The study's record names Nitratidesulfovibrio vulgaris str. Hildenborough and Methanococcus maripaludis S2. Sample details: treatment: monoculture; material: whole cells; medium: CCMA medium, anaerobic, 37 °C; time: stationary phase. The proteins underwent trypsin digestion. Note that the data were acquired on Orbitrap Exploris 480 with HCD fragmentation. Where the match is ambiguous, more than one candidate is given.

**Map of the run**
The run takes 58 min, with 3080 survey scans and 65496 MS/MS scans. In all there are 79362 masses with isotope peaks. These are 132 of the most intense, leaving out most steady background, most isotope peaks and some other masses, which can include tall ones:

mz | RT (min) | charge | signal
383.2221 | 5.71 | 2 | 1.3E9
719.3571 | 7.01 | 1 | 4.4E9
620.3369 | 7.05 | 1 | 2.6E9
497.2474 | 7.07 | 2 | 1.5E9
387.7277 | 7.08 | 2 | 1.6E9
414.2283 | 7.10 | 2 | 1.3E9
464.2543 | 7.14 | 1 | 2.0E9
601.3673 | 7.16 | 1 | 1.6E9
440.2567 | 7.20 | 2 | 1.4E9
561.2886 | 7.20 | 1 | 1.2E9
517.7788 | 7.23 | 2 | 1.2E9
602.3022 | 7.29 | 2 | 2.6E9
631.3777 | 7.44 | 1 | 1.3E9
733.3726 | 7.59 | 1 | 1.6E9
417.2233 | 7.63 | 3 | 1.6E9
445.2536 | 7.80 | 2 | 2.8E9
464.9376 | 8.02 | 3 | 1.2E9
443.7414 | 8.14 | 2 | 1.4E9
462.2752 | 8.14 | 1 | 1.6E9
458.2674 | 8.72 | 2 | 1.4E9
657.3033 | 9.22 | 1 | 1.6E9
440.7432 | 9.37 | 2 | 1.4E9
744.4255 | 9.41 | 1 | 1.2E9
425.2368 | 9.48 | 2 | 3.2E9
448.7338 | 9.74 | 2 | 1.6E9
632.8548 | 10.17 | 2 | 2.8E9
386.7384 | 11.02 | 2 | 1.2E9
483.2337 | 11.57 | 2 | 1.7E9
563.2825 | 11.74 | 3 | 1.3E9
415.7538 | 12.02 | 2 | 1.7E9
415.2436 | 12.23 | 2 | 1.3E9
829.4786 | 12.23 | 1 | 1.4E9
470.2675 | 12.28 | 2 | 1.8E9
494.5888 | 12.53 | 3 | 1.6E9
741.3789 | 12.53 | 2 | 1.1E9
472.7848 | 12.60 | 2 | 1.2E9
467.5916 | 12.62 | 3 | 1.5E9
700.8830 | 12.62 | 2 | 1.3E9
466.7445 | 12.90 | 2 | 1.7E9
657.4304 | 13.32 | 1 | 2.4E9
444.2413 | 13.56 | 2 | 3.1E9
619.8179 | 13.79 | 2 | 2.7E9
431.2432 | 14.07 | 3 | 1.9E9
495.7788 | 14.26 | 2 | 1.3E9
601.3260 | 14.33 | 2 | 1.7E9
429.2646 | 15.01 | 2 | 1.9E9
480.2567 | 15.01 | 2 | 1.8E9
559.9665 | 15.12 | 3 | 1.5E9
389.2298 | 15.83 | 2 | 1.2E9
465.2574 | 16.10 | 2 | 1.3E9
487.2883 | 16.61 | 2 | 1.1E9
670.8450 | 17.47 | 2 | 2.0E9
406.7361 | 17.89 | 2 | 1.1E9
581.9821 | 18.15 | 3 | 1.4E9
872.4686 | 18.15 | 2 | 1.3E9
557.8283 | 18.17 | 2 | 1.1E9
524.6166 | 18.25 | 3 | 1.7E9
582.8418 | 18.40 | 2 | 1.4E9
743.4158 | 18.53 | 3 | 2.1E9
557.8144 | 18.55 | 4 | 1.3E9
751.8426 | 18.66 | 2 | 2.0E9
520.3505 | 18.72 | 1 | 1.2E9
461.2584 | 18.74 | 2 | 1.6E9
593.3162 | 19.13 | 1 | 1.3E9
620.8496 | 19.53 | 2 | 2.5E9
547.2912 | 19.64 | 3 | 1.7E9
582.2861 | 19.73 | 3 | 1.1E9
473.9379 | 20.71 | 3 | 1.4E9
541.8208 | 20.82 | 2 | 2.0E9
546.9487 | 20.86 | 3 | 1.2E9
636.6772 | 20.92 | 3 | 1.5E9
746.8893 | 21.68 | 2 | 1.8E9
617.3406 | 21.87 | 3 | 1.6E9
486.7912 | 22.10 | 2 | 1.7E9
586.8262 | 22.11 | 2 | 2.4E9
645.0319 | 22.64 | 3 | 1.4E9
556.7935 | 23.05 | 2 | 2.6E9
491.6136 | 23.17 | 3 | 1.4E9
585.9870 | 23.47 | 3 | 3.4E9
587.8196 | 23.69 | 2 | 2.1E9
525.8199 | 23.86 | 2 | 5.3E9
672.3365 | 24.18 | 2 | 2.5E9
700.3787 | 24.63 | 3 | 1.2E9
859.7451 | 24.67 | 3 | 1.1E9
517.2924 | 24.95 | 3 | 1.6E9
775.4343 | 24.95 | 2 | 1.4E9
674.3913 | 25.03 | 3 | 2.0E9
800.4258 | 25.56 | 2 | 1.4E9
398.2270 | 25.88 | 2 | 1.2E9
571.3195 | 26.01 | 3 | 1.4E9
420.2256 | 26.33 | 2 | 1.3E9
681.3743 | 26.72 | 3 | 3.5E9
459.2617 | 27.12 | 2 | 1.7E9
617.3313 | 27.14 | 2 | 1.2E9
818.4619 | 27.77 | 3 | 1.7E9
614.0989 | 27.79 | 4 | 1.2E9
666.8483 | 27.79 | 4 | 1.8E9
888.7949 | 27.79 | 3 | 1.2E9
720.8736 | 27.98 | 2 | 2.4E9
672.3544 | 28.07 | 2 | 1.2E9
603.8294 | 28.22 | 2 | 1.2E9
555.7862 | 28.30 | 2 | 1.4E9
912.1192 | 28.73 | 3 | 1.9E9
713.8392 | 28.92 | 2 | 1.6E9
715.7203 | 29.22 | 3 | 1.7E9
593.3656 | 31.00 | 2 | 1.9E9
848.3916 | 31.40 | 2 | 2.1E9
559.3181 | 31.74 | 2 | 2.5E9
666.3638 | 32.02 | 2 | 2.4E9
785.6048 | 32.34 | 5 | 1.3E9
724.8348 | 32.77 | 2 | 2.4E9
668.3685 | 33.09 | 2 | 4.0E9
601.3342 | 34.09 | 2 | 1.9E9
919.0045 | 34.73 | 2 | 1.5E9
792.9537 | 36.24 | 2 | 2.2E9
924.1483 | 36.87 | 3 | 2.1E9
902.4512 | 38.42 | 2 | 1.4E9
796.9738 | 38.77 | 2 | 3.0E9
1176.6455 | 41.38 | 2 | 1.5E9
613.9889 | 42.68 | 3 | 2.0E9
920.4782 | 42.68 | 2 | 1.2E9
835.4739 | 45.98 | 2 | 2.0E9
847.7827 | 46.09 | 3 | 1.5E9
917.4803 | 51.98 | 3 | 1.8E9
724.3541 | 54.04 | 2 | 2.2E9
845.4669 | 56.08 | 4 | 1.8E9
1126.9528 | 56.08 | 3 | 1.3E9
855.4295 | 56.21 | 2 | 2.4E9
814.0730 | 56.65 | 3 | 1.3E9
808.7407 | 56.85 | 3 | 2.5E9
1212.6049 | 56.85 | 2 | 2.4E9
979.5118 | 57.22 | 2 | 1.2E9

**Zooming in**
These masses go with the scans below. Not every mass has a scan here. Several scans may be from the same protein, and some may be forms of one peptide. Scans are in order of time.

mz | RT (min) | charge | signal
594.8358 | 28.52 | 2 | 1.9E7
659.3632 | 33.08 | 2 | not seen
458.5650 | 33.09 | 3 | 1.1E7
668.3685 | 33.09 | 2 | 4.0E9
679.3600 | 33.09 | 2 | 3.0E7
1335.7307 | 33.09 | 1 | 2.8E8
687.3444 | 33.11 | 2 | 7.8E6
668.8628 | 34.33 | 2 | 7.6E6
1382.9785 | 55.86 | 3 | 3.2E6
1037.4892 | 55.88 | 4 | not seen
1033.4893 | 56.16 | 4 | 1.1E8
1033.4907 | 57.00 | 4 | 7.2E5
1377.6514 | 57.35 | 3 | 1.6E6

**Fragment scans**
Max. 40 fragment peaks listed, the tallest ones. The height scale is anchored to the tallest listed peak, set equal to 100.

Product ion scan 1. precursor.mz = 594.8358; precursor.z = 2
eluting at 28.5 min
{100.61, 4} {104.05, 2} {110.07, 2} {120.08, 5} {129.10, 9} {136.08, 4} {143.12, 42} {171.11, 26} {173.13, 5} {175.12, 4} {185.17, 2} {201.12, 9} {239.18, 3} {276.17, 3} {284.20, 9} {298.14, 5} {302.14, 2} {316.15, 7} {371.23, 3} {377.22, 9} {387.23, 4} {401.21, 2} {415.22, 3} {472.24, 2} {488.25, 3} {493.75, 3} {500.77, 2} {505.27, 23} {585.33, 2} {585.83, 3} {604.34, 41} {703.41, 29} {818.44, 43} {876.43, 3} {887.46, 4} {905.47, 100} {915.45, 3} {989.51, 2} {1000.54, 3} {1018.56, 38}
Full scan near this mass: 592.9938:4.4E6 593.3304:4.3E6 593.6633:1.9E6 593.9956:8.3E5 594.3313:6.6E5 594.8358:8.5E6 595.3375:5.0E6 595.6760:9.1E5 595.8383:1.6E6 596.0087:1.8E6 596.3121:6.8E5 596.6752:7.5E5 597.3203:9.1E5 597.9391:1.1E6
Peptide candidates:
#1 GILSDVVQTTR (secure)
Fragment ions: 143.12 = a2, 171.11 = b2, 173.13 = internal LS-CO, 175.12 = y1, 201.12 = internal LS, 276.17 = y2, 284.20 = b3, 298.14 = internal LSD-H2O, 302.14 = internal SDV, 316.15 = internal LSD, 371.23 = b4, 377.22 = y3, 401.21 = y7-NH3^2, 415.22 = internal LSDV, 488.25 = y4-NH3, 500.77 = y9-H2O^2, 505.27 = y4, 585.33 = b6, 585.83 = precursor-H2O^2, 604.34 = y5, 703.41 = y6, 818.44 = y7, 887.46 = y8-H2O, 905.47 = y8, 1000.54 = y9-H2O, 1018.56 = y9

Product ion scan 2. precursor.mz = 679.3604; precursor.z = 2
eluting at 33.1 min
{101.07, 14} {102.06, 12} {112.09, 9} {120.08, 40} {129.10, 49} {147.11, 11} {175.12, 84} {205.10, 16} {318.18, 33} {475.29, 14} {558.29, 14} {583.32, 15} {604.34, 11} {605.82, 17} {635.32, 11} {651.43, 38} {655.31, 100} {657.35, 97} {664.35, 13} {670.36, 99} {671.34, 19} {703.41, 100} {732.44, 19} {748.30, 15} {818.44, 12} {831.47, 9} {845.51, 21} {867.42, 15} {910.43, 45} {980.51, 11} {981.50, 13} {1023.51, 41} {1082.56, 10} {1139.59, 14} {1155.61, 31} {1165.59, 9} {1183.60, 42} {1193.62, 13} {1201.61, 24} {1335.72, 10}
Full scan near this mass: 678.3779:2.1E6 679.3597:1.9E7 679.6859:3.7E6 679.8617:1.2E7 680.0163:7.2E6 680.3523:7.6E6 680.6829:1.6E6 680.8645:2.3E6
Relative to scan 1, the neutral mass is about 169.05 Da heavier. The peaks in common include that scan's y1, y5 and y6.
Peptide candidates:
#1 FGILSDVVQTTR + a sodium ion in place of a proton (+21.982 Da) (site open) (probable)
Fragment ions: 101.07 = imm Q, 112.09 = imm R-NH3, 120.08 = imm F, 175.12 = y1, 205.10 = b2, 318.18 = b3, 604.34 = y5, 605.82 = y11^2, 655.31 = b6, 670.36 = precursor-H2O^2, 703.41 = y6, 910.43 = y8-NH3, 981.50 = b9, 1023.51 = y9-NH3, 1082.56 = b10, 1155.61 = a11, 1165.59 = b11-H2O, 1183.60 = b11, 1193.62 = y11-NH3

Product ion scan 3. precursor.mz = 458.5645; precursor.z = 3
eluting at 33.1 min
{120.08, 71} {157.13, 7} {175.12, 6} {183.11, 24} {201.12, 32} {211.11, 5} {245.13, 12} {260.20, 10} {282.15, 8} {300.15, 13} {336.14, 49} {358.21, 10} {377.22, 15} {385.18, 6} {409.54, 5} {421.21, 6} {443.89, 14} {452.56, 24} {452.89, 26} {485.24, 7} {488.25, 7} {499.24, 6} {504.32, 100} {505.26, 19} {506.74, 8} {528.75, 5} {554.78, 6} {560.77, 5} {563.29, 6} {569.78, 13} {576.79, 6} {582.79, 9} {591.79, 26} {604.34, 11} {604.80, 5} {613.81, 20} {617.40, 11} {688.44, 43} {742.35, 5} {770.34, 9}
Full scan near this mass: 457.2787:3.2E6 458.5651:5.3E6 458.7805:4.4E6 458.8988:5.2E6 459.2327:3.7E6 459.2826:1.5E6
Against scan 2, this peptide measures about 15.97 Da heavier. Recurring here: that scan's y1 and y5. Moved by the same mass, divided by the ion's charge: that scan's y11^2 to 613.81.
Peptide candidates:
#1 FGILSDVVQTTR and a calcium ion in place of two protons (+37.947 Da), position not fixed by the fragments (probable)
Fragment ions: 120.08 = imm F, 175.12 = y1, 377.22 = y3, 409.54 = y11^3, 452.56 = precursor-H2O^3, 452.89 = precursor-NH3^3, 488.25 = y4-NH3, 528.75 = y9^2, 576.79 = y10-NH3^2, 604.34 = y5, 604.80 = y11-H2O^2, 613.81 = y11^2, 742.35 = a7, 770.34 = b7

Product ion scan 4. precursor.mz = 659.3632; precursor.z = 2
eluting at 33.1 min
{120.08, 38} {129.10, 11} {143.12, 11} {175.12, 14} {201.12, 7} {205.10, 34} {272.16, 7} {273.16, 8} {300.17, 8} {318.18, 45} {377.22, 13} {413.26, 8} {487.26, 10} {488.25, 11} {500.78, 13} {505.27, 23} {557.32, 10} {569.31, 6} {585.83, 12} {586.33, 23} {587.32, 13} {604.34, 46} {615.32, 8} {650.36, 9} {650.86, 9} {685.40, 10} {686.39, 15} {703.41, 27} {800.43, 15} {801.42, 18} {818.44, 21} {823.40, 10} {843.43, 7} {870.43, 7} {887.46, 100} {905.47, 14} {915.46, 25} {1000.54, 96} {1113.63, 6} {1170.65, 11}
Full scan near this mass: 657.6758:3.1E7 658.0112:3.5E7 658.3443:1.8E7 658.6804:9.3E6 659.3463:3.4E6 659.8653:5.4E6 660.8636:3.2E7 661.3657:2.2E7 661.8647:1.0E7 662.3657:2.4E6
Relative to scan 2, the neutral mass is about 39.99 Da lighter. The peaks in common include scan 2's b2, b3, y1, y5 and y6. Moved by the same mass, divided by the ion's charge: scan 2's b6 to 615.32, y11^2 to 585.83.
Peptide candidates:
#1 FGILS[Dehydrated]DVVQTTR (uncertain)
#2 FGILSD[Dehydrated]VVQTTR (outside chance)
Fragment ions (top candidate): 120.08 = imm F, 175.12 = y1, 205.10 = b2, 300.17 = b3-H2O, 318.18 = b3, 377.22 = y3, 413.26 = b4-H2O, 487.26 = y4-H2O, 488.25 = y4-NH3, 500.78 = y9^2, 505.27 = y4, 557.32 = y10^2, 585.83 = y11^2, 586.33 = y5-H2O, 587.32 = a6, 604.34 = y5, 615.32 = b6, 650.36 = precursor-H2O^2, 650.86 = precursor-H2O^2 iso1, 685.40 = y6-H2O, 686.39 = y6-NH3, 703.41 = y6, 800.43 = y7-H2O, 801.42 = y7-NH3, 818.44 = y7, 870.43 = y8-NH3, 887.46 = y8, 1000.54 = y9, 1113.63 = y10, 1170.65 = y11

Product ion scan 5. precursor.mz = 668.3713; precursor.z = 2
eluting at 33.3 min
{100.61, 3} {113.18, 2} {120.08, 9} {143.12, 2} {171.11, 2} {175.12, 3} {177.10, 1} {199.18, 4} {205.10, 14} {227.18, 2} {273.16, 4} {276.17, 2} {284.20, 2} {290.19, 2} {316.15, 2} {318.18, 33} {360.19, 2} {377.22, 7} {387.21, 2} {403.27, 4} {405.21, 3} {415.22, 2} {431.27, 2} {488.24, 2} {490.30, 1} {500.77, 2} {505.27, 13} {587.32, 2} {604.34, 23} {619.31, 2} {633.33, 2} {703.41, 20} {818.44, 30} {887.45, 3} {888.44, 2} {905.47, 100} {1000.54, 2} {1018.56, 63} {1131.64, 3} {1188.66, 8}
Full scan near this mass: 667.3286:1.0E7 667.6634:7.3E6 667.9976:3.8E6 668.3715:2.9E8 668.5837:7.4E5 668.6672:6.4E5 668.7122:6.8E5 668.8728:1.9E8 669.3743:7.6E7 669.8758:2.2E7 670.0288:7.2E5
Against scan 2, this peptide measures about 21.98 Da lighter. Recurring here: scan 2's b2, b3, y1, y5 and y6. Shifted by that mass: scan 2's b6 to 633.33.
Peptide candidates:
#1 FGILSDVVQTTR (secure)
Fragment ions: 120.08 = imm F, 143.12 = internal GI-CO, 171.11 = internal GI, 175.12 = y1, 177.10 = a2, 199.18 = internal IL-CO, 205.10 = b2, 227.18 = internal IL, 276.17 = y2, 284.20 = internal GIL, 290.19 = a3, 316.15 = internal LSD, 318.18 = b3, 360.19 = y3-NH3, 377.22 = y3, 403.27 = a4, 415.22 = internal LSDV, 431.27 = b4, 488.24 = y4-NH3, 500.77 = y9-H2O^2, 505.27 = y4, 587.32 = y5-NH3, 604.34 = y5, 633.33 = b6, 703.41 = y6, 818.44 = y7, 887.45 = y8-H2O, 888.44 = y8-NH3, 905.47 = y8, 1000.54 = y9-H2O, 1018.56 = y9, 1131.64 = y10, 1188.66 = y11

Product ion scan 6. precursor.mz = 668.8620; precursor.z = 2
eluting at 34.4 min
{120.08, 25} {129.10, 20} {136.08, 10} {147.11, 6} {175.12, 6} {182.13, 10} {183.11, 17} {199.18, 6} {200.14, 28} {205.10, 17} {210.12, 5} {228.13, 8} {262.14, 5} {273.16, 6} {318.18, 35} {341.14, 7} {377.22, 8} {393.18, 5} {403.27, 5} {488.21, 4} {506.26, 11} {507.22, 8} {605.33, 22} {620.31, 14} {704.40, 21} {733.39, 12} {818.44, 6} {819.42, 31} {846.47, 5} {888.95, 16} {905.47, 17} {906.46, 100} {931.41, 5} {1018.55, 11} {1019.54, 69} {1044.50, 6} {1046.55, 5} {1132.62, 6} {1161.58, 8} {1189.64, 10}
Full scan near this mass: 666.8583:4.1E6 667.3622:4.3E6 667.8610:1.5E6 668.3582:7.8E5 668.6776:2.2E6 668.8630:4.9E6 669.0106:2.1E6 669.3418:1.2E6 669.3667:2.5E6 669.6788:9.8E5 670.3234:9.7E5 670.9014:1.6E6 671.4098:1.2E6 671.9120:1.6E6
Compared with scan 5, this peptide measures about 0.98 Da heavier. Shared peaks include scan 5's b2, b3, y1 and y3. Shifted by that mass: scan 5's y4 to 506.26, y5 to 605.33, y6 to 704.40, y7 to 819.42, y8 to 906.46.
Peptide candidates:
#1 FGILSDVVQ[Deamidated]TTR (secure)
Fragment ions: 120.08 = imm F, 175.12 = y1, 205.10 = b2, 318.18 = b3, 377.22 = y3, 506.26 = y4, 605.33 = y5, 704.40 = y6, 819.42 = y7, 906.46 = y8, 1019.54 = y9, 1132.62 = y10, 1189.64 = y11

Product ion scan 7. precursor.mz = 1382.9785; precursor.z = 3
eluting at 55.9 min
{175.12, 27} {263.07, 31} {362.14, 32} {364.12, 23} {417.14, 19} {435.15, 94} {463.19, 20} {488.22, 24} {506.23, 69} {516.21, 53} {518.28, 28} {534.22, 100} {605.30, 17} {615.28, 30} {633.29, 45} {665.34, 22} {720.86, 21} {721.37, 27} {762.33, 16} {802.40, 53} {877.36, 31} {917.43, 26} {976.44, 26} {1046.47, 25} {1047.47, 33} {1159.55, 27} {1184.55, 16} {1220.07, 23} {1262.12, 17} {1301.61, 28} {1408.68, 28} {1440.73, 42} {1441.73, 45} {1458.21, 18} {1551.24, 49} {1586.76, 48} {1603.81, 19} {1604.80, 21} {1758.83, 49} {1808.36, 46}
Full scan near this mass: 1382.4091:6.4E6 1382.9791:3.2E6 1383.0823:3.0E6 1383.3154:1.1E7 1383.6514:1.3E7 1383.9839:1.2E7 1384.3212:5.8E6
Peptide candidates: no peptide assigned

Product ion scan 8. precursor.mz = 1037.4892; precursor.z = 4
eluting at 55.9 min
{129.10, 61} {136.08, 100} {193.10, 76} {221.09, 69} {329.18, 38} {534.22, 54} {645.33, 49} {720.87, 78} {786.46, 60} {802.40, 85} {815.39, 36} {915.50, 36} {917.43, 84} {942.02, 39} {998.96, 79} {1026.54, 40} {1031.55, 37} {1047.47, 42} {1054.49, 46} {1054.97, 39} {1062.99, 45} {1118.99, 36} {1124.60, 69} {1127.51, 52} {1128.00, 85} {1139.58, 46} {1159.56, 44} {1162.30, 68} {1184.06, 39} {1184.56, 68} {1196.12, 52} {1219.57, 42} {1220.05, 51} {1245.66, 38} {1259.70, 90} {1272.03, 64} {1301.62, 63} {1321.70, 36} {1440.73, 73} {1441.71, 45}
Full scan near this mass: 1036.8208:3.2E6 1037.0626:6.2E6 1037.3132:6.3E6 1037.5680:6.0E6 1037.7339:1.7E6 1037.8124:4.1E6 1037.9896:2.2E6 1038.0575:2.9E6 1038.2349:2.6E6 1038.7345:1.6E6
Peptide candidates:
#1 ATM[Oxidation]DVVEDVAGEVTLYALEQYDDYPALLED[Methyl]HFGGSQR (outside chance)
#2 ATM[Oxidation]DVVEDVAGEVTLYALEQYDDYPALLE[Methyl]DHFGGSQR (outside chance)
Fragment ions (top candidate): 136.08 = imm Y, 534.22 = b5, 720.87 = y13^2, 802.40 = y14^2, 917.43 = y8, 998.96 = y17^2, 1047.47 = b10, 1054.49 = y18-NH3^2, 1062.99 = y18^2, 1118.99 = y19-NH3^2, 1127.51 = y19^2, 1128.00 = y19^2 iso1, 1159.56 = y10, 1184.06 = y20^2, 1184.56 = y20^2 iso1, 1219.57 = y21^2, 1440.73 = y13

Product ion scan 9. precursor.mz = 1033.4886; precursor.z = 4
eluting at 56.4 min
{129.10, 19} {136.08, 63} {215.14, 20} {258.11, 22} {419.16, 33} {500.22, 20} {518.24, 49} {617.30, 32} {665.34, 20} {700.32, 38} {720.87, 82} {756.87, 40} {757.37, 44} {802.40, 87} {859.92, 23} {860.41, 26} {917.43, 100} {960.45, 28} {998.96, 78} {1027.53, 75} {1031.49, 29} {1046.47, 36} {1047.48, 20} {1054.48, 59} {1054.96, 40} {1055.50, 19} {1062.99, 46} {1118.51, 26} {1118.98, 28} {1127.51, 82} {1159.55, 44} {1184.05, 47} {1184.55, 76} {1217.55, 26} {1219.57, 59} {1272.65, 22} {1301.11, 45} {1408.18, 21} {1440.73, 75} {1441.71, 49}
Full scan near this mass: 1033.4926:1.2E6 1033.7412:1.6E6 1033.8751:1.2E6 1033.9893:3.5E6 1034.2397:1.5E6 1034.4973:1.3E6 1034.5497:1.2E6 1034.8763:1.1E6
Peptide candidates:
#1 ATMDVVEDVAGEVTLYALEQYDDYPALLEDHFGGSQR[Methyl] (uncertain)
#2 ATMDVVEDVAGEVTLYALEQYDDYPALLED[Methyl]HFGGSQR (outside chance)
#3 ATMDVVEDVAGEVTLYALEQYDDYPALLE[Methyl]DHFGGSQR (outside chance)
Fragment ions (top candidate): 136.08 = imm Y, 215.14 = internal TL, 258.11 = internal EQ, 419.16 = b4, 500.22 = b5-H2O, 518.24 = b5, 617.30 = b6, 665.34 = y6, 720.87 = y13^2, 802.40 = y7, 859.92 = y15^2, 917.43 = y8, 960.45 = b9, 998.96 = y17^2, 1031.49 = b10, 1046.47 = y9, 1054.48 = y18-NH3^2, 1062.99 = y18^2, 1118.51 = y19-H2O^2, 1118.98 = y19-NH3^2, 1127.51 = y19^2, 1159.55 = y10, 1184.05 = y20^2, 1184.55 = y20^2 iso1, 1217.55 = b12, 1219.57 = y21^2, 1272.65 = y11, 1301.11 = y22^2, 1408.18 = y24^2, 1440.73 = y13

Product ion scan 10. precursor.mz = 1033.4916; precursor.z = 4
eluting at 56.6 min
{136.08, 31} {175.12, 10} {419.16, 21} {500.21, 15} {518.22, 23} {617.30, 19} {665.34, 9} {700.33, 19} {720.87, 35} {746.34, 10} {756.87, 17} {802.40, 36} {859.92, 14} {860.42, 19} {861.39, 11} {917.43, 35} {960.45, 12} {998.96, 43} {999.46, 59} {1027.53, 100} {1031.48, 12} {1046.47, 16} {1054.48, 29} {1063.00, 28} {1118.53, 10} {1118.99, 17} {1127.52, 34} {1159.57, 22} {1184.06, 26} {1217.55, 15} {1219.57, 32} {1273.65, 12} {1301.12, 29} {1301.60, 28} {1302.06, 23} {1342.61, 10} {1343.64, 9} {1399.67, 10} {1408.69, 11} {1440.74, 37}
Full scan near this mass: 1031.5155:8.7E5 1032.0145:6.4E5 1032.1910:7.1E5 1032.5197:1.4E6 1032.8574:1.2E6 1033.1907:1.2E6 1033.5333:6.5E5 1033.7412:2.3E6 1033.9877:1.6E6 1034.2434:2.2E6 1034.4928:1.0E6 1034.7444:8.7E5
Peptide candidates:
#1 ATMDVVEDVAGEVTLYALEQYDDYPALLED[Methyl]HFGGSQR (uncertain)
#2 ATMDVVEDVAGEVTLYALEQYDDYPALLEDHFGGSQR[Methyl] (outside chance)
#3 ATMDVVEDVAGEVTLYALEQYDDYPALLE[Methyl]DHFGGSQR (outside chance)
Fragment ions (top candidate): 136.08 = imm Y, 175.12 = y1, 419.16 = b4, 500.21 = b5-H2O, 518.22 = b5, 617.30 = b6, 720.87 = y13^2, 746.34 = b7, 802.40 = y14^2, 859.92 = y15^2, 860.42 = y15^2 iso1, 861.39 = b8, 917.43 = y8, 960.45 = b9, 998.96 = y17^2, 999.46 = y17^2 iso1, 1031.48 = b10, 1046.47 = y9, 1054.48 = y18-NH3^2, 1063.00 = y18^2, 1118.53 = y19-H2O^2, 1118.99 = y19-NH3^2, 1127.52 = y19^2, 1159.57 = y10, 1184.06 = y20^2, 1217.55 = b12, 1219.57 = y21^2, 1301.12 = y22^2, 1399.67 = y24-NH3^2, 1440.74 = y13

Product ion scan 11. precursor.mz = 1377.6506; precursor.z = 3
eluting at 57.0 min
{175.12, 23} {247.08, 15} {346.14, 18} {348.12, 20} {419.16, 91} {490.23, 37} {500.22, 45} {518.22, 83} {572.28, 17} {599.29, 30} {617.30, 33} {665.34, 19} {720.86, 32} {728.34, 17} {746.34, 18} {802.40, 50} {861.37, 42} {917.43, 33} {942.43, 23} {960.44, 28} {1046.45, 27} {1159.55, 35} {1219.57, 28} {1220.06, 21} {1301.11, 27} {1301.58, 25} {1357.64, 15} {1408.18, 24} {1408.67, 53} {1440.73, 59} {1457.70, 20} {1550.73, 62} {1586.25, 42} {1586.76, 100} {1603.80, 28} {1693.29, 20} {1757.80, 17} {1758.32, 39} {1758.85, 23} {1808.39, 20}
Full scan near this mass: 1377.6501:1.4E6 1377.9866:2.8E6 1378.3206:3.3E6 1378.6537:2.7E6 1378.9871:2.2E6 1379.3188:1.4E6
Peptide candidates:
#1 ATMDVVEDVAGEVTLYALEQYDDYPALLEDHFGGSQR[Methyl] (outside chance)
#2 ATMDVVEDVAGEVTLYALEQYDDYPALLED[Methyl]HFGGSQR (outside chance)
Fragment ions (top candidate): 247.08 = internal MD, 346.14 = internal MDV, 348.12 = internal TMD, 419.16 = b4, 490.23 = a5, 500.22 = b5-H2O, 518.22 = b5, 599.29 = b6-H2O, 617.30 = b6, 665.34 = y6, 720.86 = y13^2, 728.34 = b7-H2O, 746.34 = b7, 802.40 = y7, 861.37 = b8, 917.43 = y8, 942.43 = b9-H2O, 960.44 = b9, 1046.45 = y9, 1159.55 = y10, 1219.57 = y21^2, 1301.11 = y22^2, 1357.64 = y23^2, 1408.18 = y24^2, 1408.67 = y24^2 iso1, 1440.73 = y13, 1457.70 = y25^2, 1550.73 = y27^2, 1586.25 = y28^2, 1586.76 = y14-NH3, 1603.80 = y14, 1693.29 = y30^2, 1757.80 = y31^2

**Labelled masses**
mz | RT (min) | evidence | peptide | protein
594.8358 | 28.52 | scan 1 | GILSDVVQTTR | mcrA
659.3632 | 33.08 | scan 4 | FGILS[Dehydrated]DVVQTTR (site uncertain) | mcrA
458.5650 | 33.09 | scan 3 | FGILSDVVQTTR with a calcium ion in place of two protons (+37.947 Da); the site is not settled | mcrA
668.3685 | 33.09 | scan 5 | FGILSDVVQTTR | mcrA
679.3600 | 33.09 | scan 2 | FGILSDVVQTTR with a sodium ion in place of a proton (+21.982 Da) (unlocalised) | mcrA
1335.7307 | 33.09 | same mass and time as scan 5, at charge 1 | FGILSDVVQTTR | mcrA
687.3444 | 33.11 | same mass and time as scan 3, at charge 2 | FGILSDVVQTTR with a calcium ion in place of two protons (+37.947 Da); the site is not settled | mcrA
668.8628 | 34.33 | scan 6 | FGILSDVVQ[Deamidated]TTR | mcrA
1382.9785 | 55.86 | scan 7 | unknown | -
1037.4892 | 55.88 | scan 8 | ATM[Oxidation]DVVEDVAGEVTLYALEQYDDYPALLED[Methyl]HFGGSQR (only a guess) | mcrA, if the peptide is right
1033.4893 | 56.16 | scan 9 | ATMDVVEDVAGEVTLYALEQYDDYPALLEDHFGGSQR[Methyl] (site uncertain) | mcrA
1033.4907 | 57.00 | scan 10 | ATMDVVEDVAGEVTLYALEQYDDYPALLED[Methyl]HFGGSQR (only a guess) | mcrA, if the peptide is right
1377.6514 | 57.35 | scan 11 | ATMDVVEDVAGEVTLYALEQYDDYPALLEDHFGGSQR[Methyl] (only a guess) | mcrA, if the peptide is right

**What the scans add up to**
- Scans 1, 2, 3, 4, 5, 6 and 9: 3 peptides of Methyl-coenzyme M reductase subunit alpha (mcrA, Q6LWZ5). These scans cover residues 287-298 and 368-404 of its 553 residues. Scans 8, 10 and 11 may belong here too.